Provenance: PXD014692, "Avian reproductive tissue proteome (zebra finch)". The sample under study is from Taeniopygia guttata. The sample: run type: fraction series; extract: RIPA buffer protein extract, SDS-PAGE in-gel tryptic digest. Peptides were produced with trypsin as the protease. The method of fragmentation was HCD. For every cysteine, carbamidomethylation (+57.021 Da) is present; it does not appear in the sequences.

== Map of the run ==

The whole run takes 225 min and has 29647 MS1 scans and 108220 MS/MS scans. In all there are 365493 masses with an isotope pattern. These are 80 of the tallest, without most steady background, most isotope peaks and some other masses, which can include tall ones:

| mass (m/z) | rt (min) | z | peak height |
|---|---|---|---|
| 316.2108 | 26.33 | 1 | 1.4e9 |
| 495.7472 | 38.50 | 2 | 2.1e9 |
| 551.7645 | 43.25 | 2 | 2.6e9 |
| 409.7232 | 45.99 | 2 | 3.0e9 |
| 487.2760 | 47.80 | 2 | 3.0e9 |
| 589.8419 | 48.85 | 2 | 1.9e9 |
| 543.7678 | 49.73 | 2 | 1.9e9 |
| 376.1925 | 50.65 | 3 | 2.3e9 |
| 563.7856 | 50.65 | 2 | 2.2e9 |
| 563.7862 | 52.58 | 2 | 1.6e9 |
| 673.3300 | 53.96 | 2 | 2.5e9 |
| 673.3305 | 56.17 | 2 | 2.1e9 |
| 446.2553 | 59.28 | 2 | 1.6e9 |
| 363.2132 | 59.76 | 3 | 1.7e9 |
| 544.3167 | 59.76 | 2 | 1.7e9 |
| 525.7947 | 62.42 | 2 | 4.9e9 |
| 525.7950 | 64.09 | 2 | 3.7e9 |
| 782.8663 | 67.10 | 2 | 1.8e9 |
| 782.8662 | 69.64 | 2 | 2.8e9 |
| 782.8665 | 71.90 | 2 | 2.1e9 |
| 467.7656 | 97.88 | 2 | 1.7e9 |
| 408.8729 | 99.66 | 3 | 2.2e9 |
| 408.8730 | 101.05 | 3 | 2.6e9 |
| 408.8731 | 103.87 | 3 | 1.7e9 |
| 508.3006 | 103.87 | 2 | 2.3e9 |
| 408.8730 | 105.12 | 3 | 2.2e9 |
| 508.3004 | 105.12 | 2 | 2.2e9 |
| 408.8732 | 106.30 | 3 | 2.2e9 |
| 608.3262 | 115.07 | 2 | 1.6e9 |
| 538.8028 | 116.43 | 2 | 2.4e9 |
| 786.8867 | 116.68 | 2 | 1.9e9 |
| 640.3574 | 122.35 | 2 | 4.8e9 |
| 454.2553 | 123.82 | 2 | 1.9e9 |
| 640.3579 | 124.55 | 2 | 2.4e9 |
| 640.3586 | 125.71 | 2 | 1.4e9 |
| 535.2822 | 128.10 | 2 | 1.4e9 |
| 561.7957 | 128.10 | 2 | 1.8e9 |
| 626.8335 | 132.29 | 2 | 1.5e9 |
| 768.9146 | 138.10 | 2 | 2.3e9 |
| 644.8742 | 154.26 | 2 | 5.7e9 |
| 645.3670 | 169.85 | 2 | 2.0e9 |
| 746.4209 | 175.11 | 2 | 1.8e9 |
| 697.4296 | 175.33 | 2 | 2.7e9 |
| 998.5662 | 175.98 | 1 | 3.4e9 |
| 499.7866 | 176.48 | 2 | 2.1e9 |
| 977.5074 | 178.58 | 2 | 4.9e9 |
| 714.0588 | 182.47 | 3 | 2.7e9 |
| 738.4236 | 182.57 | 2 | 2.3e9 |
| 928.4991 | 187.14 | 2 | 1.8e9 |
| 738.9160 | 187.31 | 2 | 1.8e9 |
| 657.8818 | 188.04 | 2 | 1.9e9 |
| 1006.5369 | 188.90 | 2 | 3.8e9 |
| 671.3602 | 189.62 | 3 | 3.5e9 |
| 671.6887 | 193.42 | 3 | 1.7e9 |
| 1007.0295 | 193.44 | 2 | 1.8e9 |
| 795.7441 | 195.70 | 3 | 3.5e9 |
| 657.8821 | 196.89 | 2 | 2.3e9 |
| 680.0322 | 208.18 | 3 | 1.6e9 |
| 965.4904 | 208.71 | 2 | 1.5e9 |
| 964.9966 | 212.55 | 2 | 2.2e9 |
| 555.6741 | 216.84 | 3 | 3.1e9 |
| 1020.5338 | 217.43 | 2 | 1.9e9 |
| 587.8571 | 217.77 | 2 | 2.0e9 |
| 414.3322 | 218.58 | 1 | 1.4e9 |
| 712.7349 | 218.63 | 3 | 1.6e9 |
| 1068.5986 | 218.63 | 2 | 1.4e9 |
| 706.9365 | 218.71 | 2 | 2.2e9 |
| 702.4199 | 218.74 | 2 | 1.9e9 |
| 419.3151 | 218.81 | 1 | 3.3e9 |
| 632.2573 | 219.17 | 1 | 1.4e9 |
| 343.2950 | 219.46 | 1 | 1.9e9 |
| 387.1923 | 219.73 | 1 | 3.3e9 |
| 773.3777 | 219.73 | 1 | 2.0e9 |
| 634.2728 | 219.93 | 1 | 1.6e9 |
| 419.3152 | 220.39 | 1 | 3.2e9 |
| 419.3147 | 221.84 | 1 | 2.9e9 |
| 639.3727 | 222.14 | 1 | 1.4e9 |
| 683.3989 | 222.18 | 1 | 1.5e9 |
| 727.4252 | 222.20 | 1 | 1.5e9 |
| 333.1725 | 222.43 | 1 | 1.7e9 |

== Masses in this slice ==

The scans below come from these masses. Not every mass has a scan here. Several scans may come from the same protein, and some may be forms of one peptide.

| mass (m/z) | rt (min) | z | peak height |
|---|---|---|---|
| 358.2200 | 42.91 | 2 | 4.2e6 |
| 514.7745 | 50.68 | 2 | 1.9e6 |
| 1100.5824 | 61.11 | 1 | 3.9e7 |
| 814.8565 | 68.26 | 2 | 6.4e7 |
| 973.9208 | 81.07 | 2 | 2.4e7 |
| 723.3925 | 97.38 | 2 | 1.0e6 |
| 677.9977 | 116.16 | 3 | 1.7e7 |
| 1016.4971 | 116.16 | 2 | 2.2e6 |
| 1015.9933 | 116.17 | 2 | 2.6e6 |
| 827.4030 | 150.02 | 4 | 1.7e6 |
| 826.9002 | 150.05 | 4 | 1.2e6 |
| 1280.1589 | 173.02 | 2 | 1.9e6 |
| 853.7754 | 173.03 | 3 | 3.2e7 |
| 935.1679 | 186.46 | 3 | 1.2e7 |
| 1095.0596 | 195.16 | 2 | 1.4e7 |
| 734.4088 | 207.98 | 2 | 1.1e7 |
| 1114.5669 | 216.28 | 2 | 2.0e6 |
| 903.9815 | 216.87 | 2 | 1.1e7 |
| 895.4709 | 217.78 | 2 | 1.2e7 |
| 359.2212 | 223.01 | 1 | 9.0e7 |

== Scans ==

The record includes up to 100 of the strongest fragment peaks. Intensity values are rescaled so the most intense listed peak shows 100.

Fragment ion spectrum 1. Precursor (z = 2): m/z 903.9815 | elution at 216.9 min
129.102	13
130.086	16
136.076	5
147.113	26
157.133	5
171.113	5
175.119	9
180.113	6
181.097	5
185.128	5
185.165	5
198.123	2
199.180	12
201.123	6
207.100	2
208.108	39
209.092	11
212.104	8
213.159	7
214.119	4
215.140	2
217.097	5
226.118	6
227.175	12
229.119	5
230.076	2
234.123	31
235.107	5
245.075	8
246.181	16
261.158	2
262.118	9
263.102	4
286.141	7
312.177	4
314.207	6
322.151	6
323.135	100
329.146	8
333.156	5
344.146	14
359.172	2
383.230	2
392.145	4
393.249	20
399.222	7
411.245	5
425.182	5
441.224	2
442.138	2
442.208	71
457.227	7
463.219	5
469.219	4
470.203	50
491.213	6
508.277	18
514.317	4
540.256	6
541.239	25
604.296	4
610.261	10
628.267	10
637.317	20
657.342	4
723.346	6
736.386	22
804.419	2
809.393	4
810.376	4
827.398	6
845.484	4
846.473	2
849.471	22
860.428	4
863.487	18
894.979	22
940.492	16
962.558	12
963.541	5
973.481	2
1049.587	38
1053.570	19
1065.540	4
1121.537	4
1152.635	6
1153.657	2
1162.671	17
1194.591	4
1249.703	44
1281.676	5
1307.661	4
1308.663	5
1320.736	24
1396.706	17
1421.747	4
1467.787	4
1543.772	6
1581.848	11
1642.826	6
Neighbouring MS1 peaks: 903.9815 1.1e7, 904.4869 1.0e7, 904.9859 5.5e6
Suggested sequence: QPNFASLSIIVEDFVK
P(correct): 0.99
Peak labels:
mz,ion
147.113,y1
246.181,y2
393.249,y3
508.277,y4
637.317,y5
736.386,y6
849.471,y7
962.558,y8
1049.587,y9
1162.671,y10
1249.703,y11
1320.736,y12
1581.848,y14
226.118,b2
129.102,y1-H2O
130.086,y1-NH3
208.108,b2-H2O
209.092,b2-NH3
322.151,b3-H2O
323.135,b3-NH3
469.219,b4-H2O
470.203,b4-NH3
540.256,b5-H2O
541.239,b5-NH3
628.267,b6-NH3
827.398,b8-H2O
940.492,b9-H2O
1053.570,b10-H2O
1152.635,b11-H2O
1281.676,b12-H2O
1396.706,b13-H2O
1543.772,b14-H2O
198.123,a2
894.979,parent-H2O²⁺
185.165,int(IV-CO)
199.180,int(II-CO)
201.123,int(SL)
212.104,int(PN)
213.159,int(IV)
227.175,int(II)
229.119,int(VE)
234.123,int(NF-CO)
235.107,int(DF-CO)
245.075,int(ED)
262.118,int(NF)
263.102,int(DF)
314.207,int(LSI)
333.156,int(NFA)
344.146,int(VED)
359.172,int(PNF)
392.145,int(EDF)
457.227,int(IVED)
491.213,int(VEDF)

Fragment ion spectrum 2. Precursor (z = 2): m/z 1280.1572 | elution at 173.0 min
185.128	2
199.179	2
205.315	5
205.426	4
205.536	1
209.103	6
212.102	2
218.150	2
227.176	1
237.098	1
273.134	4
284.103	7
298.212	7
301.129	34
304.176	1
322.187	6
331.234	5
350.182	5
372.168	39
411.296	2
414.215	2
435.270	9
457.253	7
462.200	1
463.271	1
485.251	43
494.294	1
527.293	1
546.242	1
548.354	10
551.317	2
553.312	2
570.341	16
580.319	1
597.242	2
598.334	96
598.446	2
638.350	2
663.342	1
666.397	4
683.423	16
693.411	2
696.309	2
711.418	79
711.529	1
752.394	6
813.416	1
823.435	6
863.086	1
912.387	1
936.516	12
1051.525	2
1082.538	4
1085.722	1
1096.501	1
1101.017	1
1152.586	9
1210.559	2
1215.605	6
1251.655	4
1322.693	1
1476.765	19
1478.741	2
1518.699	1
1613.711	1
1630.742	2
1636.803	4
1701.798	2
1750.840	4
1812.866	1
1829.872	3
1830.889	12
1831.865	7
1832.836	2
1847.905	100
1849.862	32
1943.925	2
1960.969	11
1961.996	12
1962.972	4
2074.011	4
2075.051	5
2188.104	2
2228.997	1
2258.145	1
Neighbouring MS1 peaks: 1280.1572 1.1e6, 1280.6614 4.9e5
Suggested sequence: YHALLIPNCPGAVTDLANSGYLAK selected as M+1
P(correct): 0.99
Peak labels:
mz,ion
218.150,y2
331.234,y3
494.294,y4
551.317,y5
638.350,y6
752.394,y7
823.435,y8
936.516,y9
1051.525,y10
1152.586,y11
1251.655,y12
1322.693,y13
1476.765,y15
1636.803,y16
1750.840,y17
1847.905,y18
1960.969,y19
301.129,b2
372.168,b3
485.251,b4
598.334,b5
711.418,b6
1082.538,b9
1829.872,y18-H2O
1830.889,y18-NH3
1943.925,y19-NH3
580.319,b5-H2O
693.411,b6-H2O
273.134,a2
457.253,a4
570.341,a5
683.423,a6
185.128,int(AL)
199.179,int(LL-CO)
209.103,int(HA)
212.102,int(PN)
227.176,int(LL)
298.212,int(ALL)
322.187,int(HAL)
411.296,int(ALLI)
435.270,int(HALL)
597.242,int(PNCPGA)

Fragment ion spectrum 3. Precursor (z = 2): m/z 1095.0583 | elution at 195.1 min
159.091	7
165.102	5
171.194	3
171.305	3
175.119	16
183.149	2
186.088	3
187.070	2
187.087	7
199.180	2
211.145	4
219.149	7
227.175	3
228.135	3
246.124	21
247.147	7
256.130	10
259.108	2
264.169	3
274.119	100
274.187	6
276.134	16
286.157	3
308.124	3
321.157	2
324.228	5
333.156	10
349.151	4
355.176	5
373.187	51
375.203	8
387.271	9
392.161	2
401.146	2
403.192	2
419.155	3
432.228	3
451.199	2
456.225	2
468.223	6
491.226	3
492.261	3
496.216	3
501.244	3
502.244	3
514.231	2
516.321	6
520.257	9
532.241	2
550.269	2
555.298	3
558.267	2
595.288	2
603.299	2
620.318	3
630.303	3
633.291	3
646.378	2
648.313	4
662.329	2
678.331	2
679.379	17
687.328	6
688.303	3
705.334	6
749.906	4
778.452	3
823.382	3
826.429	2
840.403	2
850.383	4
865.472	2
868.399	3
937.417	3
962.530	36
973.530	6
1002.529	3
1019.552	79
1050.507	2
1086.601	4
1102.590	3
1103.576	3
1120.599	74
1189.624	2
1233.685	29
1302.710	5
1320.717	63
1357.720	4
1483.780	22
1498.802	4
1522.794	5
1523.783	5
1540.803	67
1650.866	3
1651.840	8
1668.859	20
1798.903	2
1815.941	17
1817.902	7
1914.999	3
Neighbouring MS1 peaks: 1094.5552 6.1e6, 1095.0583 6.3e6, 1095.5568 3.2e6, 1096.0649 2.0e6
Suggested sequence: SWVFQGYSLTGPSVYELVR selected as M+1
P(correct): 0.99
Peak labels:
mz,ion
175.119,y1
274.187,y2
387.271,y3
679.379,y5
778.452,y6
865.472,y7
962.530,y8
1019.552,y9
1120.599,y10
1233.685,y11
1320.717,y12
1483.780,y13
1540.803,y14
1668.859,y15
1815.941,y16
1914.999,y17
274.119,b2
373.187,b3
520.257,b4
648.313,b5
705.334,b6
868.399,b7
1002.529,y9-NH3
1102.590,y10-H2O
1103.576,y10-NH3
1302.710,y12-H2O
1522.794,y14-H2O
1523.783,y14-NH3
1651.840,y15-NH3
1798.903,y16-NH3
355.176,b3-H2O
502.244,b4-H2O
630.303,b5-H2O
687.328,b6-H2O
688.303,b6-NH3
850.383,b7-H2O
937.417,b8-H2O
1050.507,b9-H2O
246.124,a2
492.261,a4
620.318,a5
840.403,a7
186.088,int(QG)
256.130,int(TGP)
276.134,int(FQ)
286.157,int(WV)
308.124,int(GYS)
333.156,int(FQG)
349.151,int(QGY)
375.203,int(VFQ)
496.216,int(FQGY)
159.091,immonium W

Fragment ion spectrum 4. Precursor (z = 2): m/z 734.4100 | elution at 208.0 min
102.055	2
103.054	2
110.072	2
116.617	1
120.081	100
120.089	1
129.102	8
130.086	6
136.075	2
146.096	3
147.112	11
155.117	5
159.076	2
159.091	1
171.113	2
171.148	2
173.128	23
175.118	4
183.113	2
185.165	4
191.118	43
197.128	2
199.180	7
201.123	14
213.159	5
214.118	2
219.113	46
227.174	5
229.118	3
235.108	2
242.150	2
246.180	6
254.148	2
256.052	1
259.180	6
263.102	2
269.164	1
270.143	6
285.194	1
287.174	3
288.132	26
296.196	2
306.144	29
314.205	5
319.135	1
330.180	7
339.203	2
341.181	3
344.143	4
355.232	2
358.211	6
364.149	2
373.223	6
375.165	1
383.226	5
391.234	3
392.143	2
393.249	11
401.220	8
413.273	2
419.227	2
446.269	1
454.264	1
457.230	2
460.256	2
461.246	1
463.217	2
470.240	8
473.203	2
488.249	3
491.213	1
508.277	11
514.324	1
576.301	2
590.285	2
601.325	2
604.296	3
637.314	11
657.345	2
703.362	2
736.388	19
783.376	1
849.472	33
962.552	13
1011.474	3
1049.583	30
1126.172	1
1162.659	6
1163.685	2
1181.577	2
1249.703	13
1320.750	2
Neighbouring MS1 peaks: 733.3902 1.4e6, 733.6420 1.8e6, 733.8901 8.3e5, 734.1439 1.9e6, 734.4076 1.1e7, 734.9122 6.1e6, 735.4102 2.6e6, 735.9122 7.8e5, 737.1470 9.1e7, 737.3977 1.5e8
Against scan 1, this peptide measures about 339.14 Da lighter. Recurring here: that scan's y5, y6, y7, y8, y9, y10, y11 and y12.
Suggested sequence: FASLSIIVEDFVK
P(correct): 0.99
Peak labels:
mz,ion
147.112,y1
246.180,y2
393.249,y3
508.277,y4
637.314,y5
736.388,y6
849.472,y7
962.552,y8
1049.583,y9
1162.659,y10
1249.703,y11
1320.750,y12
219.113,b2
306.144,b3
419.227,b4
129.102,y1-H2O
130.086,y1-NH3
288.132,b3-H2O
401.220,b4-H2O
488.249,b5-H2O
601.325,b6-H2O
191.118,a2
391.234,a4
159.076,int(AS)
173.128,int(SL-CO)
183.113,int(SL-H2O)
185.165,int(IV-CO)
199.180,int(II-CO)
201.123,int(SL)
213.159,int(IV)
227.174,int(II)
229.118,int(VE)
235.108,int(DF-CO)
263.102,int(DF)
296.196,int(LSI-H2O)
314.205,int(LSI)
344.143,int(VED)
392.143,int(EDF)
413.273,int(SIIV)
457.230,int(IVED)
491.213,int(VEDF)
102.055,immonium E
120.081,immonium F

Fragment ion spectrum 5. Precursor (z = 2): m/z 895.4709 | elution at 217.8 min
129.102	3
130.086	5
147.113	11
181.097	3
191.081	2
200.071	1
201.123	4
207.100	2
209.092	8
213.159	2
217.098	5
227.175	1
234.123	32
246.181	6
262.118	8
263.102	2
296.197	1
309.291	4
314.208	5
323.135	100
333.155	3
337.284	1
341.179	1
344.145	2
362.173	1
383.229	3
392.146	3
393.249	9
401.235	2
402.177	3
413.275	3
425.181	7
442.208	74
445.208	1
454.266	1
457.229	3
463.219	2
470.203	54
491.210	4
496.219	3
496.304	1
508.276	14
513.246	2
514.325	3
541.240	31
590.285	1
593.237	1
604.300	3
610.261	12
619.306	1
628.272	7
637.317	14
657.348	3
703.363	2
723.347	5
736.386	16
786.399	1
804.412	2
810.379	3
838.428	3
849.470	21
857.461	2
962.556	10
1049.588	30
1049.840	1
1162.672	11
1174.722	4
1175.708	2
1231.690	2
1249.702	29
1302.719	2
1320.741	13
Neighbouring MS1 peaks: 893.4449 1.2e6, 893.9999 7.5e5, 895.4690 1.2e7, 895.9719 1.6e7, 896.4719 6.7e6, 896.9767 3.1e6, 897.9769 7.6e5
Relative to scan 1, this peptide measures about 17.02 Da lighter. Recurring here: that scan's y5, y6, y7, y8, y9, y10, y11 and y12. Moved by the same mass: that scan's b2 to 209.092.
Suggested sequence: (-17.03)-QPNFASLSIIVEDFVK
P(correct): 0.99
Peak labels:
mz,ion
147.113,y1
246.181,y2
393.249,y3
508.276,y4
637.317,y5
736.386,y6
849.470,y7
962.556,y8
1049.588,y9
1162.672,y10
1249.702,y11
1320.741,y12
209.092,b2
323.135,b3
470.203,b4
541.240,b5
628.272,b6
129.102,y1-H2O
130.086,y1-NH3
619.306,y5-H2O
1231.690,y11-H2O
1302.719,y12-H2O
191.081,b2-H2O
610.261,b6-H2O
723.347,b7-H2O
810.379,b8-H2O
181.097,a2
442.208,a4
513.246,a5
201.123,int(SL)
213.159,int(IV)
227.175,int(II)
234.123,int(NF-CO)
262.118,int(NF)
263.102,int(DF)
296.197,int(LSI-H2O)
314.208,int(LSI)
333.155,int(NFA)
344.145,int(VED)
362.173,int(DFV)
392.146,int(EDF)
413.275,int(SIIV)
457.229,int(IVED)
491.210,int(VEDF)

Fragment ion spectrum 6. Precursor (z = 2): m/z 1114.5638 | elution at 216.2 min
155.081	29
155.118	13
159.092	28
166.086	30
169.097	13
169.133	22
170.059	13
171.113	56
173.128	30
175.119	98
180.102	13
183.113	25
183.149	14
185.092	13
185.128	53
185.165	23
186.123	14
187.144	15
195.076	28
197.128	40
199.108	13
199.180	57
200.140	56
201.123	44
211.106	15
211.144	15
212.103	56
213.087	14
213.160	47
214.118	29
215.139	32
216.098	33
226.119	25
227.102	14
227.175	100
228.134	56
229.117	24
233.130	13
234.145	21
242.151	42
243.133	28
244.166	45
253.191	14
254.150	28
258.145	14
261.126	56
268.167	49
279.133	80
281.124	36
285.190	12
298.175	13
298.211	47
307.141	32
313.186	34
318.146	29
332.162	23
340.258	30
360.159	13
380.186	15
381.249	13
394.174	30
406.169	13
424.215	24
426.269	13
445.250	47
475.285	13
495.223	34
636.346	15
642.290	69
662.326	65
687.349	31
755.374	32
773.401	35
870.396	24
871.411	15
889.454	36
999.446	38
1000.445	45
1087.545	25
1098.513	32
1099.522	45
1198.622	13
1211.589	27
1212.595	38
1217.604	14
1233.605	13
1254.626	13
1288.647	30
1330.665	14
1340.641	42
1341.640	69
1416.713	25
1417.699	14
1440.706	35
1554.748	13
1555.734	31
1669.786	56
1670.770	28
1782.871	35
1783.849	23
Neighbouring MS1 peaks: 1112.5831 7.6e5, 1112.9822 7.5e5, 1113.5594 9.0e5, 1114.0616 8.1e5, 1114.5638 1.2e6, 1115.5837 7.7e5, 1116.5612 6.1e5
Suggested sequence: LALM(+15.99)LN(+0.98)DVELVEDIFTSCK selected as M+1
P(correct): 0.50
Could also be: LALM(+15.99)LNDVELVEDIFTSCK selected as M+2, 0.40
Peak labels for the leading candidate:
mz,ion
307.141,y2
394.174,y3
495.223,y4
642.290,y5
755.374,y6
870.396,y7
999.446,y8
1098.513,y9
1211.589,y10
1340.641,y11
1554.748,y13
1669.786,y14
1782.871,y15
185.128,b2
298.211,b3
445.250,b4
381.249,b4-CH4SO
1000.445,y8 13C
1099.522,y9 13C
1212.595,y10 13C
1341.640,y11 13C

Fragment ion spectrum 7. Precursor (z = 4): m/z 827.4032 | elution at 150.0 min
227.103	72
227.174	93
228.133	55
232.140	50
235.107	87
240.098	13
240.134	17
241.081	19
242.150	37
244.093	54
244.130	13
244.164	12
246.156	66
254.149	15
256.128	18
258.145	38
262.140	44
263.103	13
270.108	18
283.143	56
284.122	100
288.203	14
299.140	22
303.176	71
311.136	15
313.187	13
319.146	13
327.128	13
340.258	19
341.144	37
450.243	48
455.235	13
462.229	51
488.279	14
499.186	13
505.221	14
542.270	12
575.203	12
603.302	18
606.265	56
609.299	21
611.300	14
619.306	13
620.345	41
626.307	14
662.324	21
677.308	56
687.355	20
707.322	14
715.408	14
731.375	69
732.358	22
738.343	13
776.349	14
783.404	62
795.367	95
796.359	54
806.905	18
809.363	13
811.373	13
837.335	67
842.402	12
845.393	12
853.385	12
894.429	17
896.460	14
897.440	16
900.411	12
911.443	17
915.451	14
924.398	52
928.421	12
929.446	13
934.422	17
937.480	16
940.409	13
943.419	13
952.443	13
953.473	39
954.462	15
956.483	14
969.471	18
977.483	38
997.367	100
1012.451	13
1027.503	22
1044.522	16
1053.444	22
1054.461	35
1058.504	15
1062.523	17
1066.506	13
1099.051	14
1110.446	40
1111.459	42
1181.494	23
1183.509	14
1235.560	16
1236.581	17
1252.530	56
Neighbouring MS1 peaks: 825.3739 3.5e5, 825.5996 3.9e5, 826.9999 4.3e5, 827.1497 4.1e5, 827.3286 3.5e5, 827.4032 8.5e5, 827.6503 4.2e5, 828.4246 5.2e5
Suggested sequence: ILQHFSTESKPICAVGQGVAALCCATNEDK selected as M+2
P(correct): 0.90
Peak labels:
mz,ion
262.140,y2
505.221,y4
606.265,y5
677.308,y6
837.335,y7
997.367,y8
499.186,y8²⁺
1110.446,y9
1181.494,y10
1252.530,y11
738.343,y27⁴⁺
227.174,b2
956.483,b8
806.905,b14²⁺
977.483,b18²⁺
1062.523,b20²⁺
244.130,y2-H2O
626.307,b11-NH3²⁺
228.133,int(AVG)
242.150,int(VAA)
313.187,int(SKP)
1111.459,y9 13C

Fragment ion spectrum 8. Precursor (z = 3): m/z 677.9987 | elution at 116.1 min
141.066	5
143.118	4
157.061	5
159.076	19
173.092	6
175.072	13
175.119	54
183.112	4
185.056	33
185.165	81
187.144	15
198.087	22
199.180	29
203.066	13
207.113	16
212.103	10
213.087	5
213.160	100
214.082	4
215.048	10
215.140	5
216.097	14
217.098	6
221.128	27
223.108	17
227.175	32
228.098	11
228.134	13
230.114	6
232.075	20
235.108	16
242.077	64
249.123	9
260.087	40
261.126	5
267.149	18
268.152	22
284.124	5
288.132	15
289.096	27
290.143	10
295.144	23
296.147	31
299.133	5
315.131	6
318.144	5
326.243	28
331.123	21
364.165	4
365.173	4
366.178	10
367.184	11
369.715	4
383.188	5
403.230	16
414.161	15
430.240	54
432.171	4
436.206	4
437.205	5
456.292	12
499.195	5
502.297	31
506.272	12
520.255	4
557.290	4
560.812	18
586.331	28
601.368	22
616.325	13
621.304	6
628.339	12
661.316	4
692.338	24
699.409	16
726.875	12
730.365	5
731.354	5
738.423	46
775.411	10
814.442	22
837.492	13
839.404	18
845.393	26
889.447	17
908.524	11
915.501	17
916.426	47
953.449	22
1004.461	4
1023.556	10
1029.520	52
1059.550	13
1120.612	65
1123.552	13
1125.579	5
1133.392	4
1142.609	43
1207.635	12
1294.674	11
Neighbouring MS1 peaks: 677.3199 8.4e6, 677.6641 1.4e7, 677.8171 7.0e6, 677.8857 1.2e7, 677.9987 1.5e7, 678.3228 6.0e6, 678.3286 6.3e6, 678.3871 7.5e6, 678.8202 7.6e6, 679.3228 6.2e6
Suggested sequence: DSGATFSASSPDAVHVVLDR selected as M+1
P(correct): 0.99
Peak labels:
mz,ion
175.119,y1
290.143,y2
403.230,y3
502.297,y4
601.368,y5
738.423,y6
369.715,y6²⁺
837.492,y7
908.524,y8
1023.556,y9
1120.612,y10
560.812,y10²⁺
1207.635,y11
1294.674,y12
726.875,y14²⁺
203.066,b2
260.087,b3
331.123,b4
432.171,b5
185.056,b2-H2O
242.077,b3-H2O
414.161,b5-H2O
175.072,a2
198.087,int(SGA-H2O)
212.103,int(GAT-H2O)
216.097,int(SGA)
230.114,int(GAT)
284.124,int(PDA)

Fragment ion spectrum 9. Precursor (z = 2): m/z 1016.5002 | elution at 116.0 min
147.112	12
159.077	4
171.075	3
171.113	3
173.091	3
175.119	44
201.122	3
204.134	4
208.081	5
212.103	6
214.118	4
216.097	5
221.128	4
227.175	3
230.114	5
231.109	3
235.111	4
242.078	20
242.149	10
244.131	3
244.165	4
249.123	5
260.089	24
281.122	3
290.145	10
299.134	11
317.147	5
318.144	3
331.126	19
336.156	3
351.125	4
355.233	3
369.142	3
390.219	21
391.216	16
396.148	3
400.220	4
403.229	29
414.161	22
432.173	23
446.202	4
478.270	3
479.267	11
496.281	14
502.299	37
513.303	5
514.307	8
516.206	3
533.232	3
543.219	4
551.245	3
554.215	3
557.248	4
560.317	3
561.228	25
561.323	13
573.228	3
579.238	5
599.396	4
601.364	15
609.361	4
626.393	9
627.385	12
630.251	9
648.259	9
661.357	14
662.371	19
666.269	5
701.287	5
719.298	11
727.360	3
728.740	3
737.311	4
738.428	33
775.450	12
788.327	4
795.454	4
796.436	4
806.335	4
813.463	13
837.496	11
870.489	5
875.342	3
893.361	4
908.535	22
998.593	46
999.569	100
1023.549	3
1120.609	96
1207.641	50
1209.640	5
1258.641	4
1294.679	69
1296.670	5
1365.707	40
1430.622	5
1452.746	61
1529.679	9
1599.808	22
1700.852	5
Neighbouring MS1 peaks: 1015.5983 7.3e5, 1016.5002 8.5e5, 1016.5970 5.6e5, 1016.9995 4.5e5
Suggested sequence: DSGATFSASSPDAVHVVLDR selected as M+1
P(correct): 0.99
Peak labels:
mz,ion
175.119,y1
290.145,y2
403.229,y3
502.299,y4
601.364,y5
738.428,y6
837.496,y7
908.535,y8
1023.549,y9
1120.609,y10
1207.641,y11
1294.679,y12
1365.707,y13
1452.746,y14
1599.808,y15
1700.852,y16
260.089,b3
331.126,b4
432.173,b5
579.238,b6
666.269,b7
737.311,b8
1430.622,b15
1529.679,b16
242.078,b3-H2O
414.161,b5-H2O
561.228,b6-H2O
648.259,b7-H2O
719.298,b8-H2O
806.335,b9-H2O
893.361,b10-H2O
551.245,a6
159.077,int(SA)
171.113,int(AV)
173.091,int(AT)
212.103,int(GAT-H2O)
216.097,int(SGA)
221.128,int(TF-CO)
230.114,int(GAT)
249.123,int(TF)
317.147,int(SGAT)
318.144,int(TFS-H2O)
336.156,int(TFS)

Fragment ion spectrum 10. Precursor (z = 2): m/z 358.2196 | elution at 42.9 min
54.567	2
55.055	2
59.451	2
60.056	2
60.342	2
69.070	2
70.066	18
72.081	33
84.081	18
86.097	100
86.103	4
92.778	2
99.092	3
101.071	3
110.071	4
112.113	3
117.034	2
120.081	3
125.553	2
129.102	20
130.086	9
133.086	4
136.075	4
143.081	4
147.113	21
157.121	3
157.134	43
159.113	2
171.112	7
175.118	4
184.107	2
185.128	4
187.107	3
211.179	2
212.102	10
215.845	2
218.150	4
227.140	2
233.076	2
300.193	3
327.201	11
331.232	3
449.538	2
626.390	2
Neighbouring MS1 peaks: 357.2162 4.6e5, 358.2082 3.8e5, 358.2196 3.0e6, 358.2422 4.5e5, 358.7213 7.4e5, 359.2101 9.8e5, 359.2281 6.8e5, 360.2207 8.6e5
Suggested sequence: no peptide assigned

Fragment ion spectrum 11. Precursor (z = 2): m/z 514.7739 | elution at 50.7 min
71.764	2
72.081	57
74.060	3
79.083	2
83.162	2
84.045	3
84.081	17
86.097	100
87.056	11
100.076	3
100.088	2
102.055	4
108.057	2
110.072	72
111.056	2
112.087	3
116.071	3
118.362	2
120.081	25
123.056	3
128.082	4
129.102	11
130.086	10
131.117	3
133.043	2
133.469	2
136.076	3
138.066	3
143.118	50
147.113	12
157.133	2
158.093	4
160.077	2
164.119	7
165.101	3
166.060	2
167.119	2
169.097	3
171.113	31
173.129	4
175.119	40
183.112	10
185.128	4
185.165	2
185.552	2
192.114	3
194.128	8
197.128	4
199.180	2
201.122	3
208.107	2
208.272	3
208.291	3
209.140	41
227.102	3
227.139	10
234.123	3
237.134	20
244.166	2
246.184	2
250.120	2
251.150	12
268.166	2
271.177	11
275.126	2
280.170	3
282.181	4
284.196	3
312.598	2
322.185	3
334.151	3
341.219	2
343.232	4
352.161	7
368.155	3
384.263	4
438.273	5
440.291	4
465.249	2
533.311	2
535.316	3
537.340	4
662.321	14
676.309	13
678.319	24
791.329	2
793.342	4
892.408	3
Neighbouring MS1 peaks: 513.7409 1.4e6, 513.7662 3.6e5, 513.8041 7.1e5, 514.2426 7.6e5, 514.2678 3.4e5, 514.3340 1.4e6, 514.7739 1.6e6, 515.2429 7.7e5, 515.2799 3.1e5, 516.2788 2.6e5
Suggested sequence: unassigned

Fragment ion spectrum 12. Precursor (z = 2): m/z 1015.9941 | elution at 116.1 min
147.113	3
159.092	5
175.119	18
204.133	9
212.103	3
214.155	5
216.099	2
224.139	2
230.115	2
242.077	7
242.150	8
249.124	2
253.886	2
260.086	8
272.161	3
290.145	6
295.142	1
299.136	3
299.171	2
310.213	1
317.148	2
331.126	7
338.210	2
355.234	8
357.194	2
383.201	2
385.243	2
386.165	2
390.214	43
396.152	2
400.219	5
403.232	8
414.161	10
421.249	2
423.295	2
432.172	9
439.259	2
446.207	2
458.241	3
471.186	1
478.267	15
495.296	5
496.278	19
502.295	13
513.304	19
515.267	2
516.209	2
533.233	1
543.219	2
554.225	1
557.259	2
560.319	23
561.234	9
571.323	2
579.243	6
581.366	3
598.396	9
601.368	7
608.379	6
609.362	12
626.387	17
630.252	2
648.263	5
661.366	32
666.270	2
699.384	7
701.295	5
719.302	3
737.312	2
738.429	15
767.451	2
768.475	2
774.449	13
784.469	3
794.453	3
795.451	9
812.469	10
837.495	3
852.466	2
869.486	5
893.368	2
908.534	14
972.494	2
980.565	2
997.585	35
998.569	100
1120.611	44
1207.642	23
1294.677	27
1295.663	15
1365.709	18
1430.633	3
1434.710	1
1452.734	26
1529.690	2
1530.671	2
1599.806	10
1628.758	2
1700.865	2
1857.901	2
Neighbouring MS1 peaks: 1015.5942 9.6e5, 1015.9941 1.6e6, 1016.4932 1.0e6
Suggested sequence: DSGATFSASSPDAVHVVLDR
P(correct): 0.99
Peak labels:
mz,ion
175.119,y1
290.145,y2
403.232,y3
502.295,y4
601.368,y5
738.429,y6
837.495,y7
908.534,y8
1120.611,y10
1207.642,y11
1294.677,y12
1365.709,y13
1452.734,y14
1599.806,y15
1700.865,y16
260.086,b3
331.126,b4
432.172,b5
579.243,b6
666.270,b7
737.312,b8
1430.633,b15
1529.690,b16
1628.758,b17
1434.710,y14-H2O
242.077,b3-H2O
414.161,b5-H2O
561.234,b6-H2O
648.263,b7-H2O
719.302,b8-H2O
893.368,b10-H2O
212.103,int(GAT-H2O)
216.099,int(SGA)
230.115,int(GAT)
317.148,int(SGAT)

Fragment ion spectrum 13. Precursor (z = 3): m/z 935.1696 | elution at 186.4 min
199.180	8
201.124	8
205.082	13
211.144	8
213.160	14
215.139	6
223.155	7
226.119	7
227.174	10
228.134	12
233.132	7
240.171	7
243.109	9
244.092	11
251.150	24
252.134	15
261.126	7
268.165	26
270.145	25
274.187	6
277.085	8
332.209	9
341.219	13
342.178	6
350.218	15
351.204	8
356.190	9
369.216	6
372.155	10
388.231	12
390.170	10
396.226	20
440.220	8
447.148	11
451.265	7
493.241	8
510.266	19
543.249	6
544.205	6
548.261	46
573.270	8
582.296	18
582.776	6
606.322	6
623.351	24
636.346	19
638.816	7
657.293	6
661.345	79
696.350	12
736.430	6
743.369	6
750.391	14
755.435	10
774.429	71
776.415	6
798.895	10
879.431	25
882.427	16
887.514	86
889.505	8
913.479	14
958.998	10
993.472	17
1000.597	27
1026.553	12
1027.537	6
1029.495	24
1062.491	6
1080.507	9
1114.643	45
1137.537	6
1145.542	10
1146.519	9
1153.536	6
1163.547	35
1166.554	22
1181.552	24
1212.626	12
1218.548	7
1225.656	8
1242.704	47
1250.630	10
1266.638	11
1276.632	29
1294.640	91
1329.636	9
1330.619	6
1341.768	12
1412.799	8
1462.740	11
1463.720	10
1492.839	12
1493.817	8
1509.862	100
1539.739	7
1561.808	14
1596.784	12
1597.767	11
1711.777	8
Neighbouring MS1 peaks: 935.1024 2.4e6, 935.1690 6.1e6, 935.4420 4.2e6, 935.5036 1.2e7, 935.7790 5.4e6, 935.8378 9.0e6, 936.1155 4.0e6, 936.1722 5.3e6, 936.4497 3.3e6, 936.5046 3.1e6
Suggested sequence: HLVTGQNENSTLPAVQNLLILCNVR
P(correct): 0.99
Peak labels:
mz,ion
274.187,y2
388.231,y3
548.261,y4
661.345,y5
774.429,y6
887.514,y7
1000.597,y8
1114.643,y9
1242.704,y10
1341.768,y11
1412.799,y12
1509.862,y13
755.435,y13²⁺
251.150,b2
350.218,b3
451.265,b4
636.346,b6
750.391,b7
879.431,b8
440.220,b8²⁺
993.472,b9
1080.507,b10
1181.552,b11
1294.640,b12
696.350,b13²⁺
1462.740,b14
1561.808,b15
958.998,b18²⁺
1492.839,y13-NH3
332.209,b3-H2O
1062.491,b10-H2O
1163.547,b11-H2O
1276.632,b12-H2O
638.816,b12-H2O²⁺
223.155,a2
1266.638,a12
199.180,int(LL-CO)
201.124,int(VT)
211.144,int(LP)
213.160,int(LV)
215.139,int(TL)
227.174,int(LL)
228.134,int(VQ)
243.109,int(QN)
244.092,int(NE)
268.165,int(PAV)
341.219,int(NLL)
342.178,int(VQN)
356.190,int(QNL)
396.226,int(PAVQ)
510.266,int(PAVQN)
623.351,int(PAVQNL)

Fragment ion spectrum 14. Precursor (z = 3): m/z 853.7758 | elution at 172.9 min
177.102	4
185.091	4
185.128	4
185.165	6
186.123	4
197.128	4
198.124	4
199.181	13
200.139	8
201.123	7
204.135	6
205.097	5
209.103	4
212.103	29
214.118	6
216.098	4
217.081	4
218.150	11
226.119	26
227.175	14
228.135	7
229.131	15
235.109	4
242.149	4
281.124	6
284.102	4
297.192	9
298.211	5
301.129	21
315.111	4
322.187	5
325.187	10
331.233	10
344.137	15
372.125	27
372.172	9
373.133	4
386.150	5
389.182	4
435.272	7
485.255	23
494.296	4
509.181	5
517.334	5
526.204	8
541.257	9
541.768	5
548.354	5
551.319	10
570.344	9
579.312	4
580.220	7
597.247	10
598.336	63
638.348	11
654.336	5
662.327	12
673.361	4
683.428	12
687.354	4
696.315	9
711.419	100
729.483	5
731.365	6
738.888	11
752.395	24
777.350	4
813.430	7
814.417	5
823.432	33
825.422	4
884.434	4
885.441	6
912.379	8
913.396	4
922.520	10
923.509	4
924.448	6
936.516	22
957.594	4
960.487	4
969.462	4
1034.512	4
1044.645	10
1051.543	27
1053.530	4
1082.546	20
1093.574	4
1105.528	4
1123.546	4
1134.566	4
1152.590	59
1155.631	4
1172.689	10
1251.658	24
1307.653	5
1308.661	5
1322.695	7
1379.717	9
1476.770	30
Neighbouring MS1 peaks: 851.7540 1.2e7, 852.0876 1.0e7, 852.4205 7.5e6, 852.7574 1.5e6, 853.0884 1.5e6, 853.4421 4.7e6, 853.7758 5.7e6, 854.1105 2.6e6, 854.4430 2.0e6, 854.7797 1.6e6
Suggested sequence: YHALLIPNCPGAVTDLANSGYLAK selected as M+1
P(correct): 0.99
Peak labels:
mz,ion
218.150,y2
331.233,y3
494.296,y4
551.319,y5
638.348,y6
752.395,y7
823.432,y8
936.516,y9
1051.543,y10
1152.590,y11
1251.658,y12
1322.695,y13
1379.717,y14
1476.770,y15
738.888,y15²⁺
924.448,y18²⁺
301.129,b2
485.255,b4
598.336,b5
711.419,b6
922.520,b8
1082.546,b9
1307.653,b12
654.336,b12²⁺
200.139,y2-H2O
201.123,y2-NH3
1034.512,y10-NH3
570.344,a5
683.428,a6
185.128,int(AL)
199.181,int(LL-CO)
209.103,int(HA)
212.103,int(PN)
217.081,int(TD)
226.119,int(PGA)
227.175,int(LL)
228.135,int(GAV)
298.211,int(ALL)
315.111,int(CPG)
322.187,int(HAL)
325.187,int(IPN)
386.150,int(CPGA)
435.272,int(HALL)
526.204,int(PNCPG)
597.247,int(PNCPGA)
1308.661,b12 13C

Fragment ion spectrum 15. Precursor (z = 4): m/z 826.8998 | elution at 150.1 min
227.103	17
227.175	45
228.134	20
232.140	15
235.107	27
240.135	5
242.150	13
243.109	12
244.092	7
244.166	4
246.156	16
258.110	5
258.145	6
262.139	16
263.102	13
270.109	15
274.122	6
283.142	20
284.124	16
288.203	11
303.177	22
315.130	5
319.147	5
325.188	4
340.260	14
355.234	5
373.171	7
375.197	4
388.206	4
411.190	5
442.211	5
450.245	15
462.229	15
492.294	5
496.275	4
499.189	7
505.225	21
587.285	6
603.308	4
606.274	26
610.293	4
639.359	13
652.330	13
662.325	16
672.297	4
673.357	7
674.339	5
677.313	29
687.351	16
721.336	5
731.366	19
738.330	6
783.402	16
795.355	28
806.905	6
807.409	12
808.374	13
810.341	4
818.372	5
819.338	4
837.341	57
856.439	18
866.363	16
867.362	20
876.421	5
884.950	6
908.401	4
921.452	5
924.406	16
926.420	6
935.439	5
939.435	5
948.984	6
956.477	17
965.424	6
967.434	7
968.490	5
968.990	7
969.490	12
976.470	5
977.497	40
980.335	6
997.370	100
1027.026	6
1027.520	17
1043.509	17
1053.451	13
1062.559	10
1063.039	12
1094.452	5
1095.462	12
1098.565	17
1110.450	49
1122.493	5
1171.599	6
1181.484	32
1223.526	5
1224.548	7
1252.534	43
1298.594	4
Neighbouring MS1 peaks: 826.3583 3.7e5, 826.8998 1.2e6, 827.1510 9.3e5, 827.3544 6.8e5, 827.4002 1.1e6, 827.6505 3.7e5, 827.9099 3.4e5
Suggested sequence: ILQHFSTESKPICAVGQGVAALCCATNEDK
P(correct): 0.99
Peak labels:
mz,ion
262.139,y2
505.225,y4
606.274,y5
677.313,y6
837.341,y7
997.370,y8
499.189,y8²⁺
1110.450,y9
1181.484,y10
1252.534,y11
227.175,b2
355.234,b3
492.294,b4
639.359,b5
956.477,b8
1043.509,b9
1171.599,b10
806.905,b14²⁺
856.439,b15²⁺
884.950,b16²⁺
948.984,b17²⁺
977.497,b18²⁺
1027.026,b19²⁺
1062.559,b20²⁺
373.171,y3-H2O
819.338,y7-H2O
980.335,y8-NH3
968.490,b18-H2O²⁺
968.990,b18-NH3²⁺
228.134,int(AVG)
235.107,int(FS)
242.150,int(LQ)
243.109,int(GQG)
244.092,int(NE)
274.122,int(IC)
442.211,int(PICA)
807.409,b14²⁺ 13C
969.490,b18-NH3²⁺ 13C

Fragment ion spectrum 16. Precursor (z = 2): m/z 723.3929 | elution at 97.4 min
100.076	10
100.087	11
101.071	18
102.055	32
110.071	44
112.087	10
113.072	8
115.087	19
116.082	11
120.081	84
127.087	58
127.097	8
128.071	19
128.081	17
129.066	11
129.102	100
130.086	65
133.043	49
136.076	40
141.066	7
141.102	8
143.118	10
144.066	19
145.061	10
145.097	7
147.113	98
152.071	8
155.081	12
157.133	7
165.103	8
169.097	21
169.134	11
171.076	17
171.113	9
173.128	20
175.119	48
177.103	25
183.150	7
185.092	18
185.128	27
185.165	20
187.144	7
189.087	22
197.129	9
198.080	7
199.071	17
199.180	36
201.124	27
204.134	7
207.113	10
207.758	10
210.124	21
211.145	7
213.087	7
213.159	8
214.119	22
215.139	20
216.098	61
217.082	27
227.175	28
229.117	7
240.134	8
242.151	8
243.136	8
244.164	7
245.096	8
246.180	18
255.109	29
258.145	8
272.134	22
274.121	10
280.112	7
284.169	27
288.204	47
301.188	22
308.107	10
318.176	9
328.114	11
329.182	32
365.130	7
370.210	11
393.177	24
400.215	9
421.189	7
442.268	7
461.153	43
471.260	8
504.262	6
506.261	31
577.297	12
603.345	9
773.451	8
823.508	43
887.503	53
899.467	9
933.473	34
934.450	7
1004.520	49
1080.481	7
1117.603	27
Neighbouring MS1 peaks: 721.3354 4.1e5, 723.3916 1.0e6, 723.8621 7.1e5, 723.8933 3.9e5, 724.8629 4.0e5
Suggested sequence: SGALLACGIVNSGVK
P(correct): 0.99
Peak labels:
mz,ion
147.113,y1
246.180,y2
603.345,y6
773.451,y8
933.473,y9
1004.520,y10
1117.603,y11
145.061,b2
216.098,b3
329.182,b4
442.268,b5
129.102,y1-H2O
130.086,y1-NH3
301.188,a4
133.043,immonium C(cam)

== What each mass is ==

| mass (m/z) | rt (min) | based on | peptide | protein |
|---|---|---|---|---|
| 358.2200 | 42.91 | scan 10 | no label | - |
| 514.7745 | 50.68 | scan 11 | no label | - |
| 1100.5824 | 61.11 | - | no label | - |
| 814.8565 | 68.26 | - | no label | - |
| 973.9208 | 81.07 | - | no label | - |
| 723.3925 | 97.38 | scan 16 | SGALLACGIVNSGVK | PSMD2 |
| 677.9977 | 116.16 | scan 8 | DSGATFSASSPDAVHVVLDR selected as M+1 | GATD1 |
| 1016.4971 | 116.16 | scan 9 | DSGATFSASSPDAVHVVLDR selected as M+1 | GATD1 |
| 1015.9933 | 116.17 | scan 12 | DSGATFSASSPDAVHVVLDR | GATD1 |
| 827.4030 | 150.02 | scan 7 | ILQHFSTESKPICAVGQGVAALCCATNEDK selected as M+2 | GATD1 |
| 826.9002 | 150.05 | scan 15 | ILQHFSTESKPICAVGQGVAALCCATNEDK | GATD1 |
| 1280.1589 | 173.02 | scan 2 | YHALLIPNCPGAVTDLANSGYLAK selected as M+1 | GATD1 |
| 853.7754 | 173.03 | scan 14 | YHALLIPNCPGAVTDLANSGYLAK selected as M+1 | GATD1 |
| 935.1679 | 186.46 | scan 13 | HLVTGQNENSTLPAVQNLLILCNVR | GATD1 |
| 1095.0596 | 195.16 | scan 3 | SWVFQGYSLTGPSVYELVR selected as M+1 | GATD1 |
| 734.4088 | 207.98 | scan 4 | FASLSIIVEDFVK | GATD1 |
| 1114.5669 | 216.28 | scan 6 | LALM(+15.99)LN(+0.98)DVELVEDIFTSCK selected as M+1 (uncertain) | PSMD2 |
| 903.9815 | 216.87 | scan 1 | QPNFASLSIIVEDFVK | GATD1 |
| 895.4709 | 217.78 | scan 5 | (-17.03)-QPNFASLSIIVEDFVK | GATD1 |
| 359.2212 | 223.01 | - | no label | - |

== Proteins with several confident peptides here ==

- Scans 1, 2, 3, 4, 5, 7, 8, 9, 12, 13, 14 and 15: 7 peptides of Glutamine amidotransferase-like class 1 domain-containing protein 1 (GATD1, H0ZBT8). These scans cover residues 84-217 of its 218 residues.
- Scans 6 and 16: 2 peptides of 26S proteasome non-ATPase regulatory subunit 2 (PSMD2, H0ZJ21). These scans cover residues 268-286 and 442-456 of its 908 residues.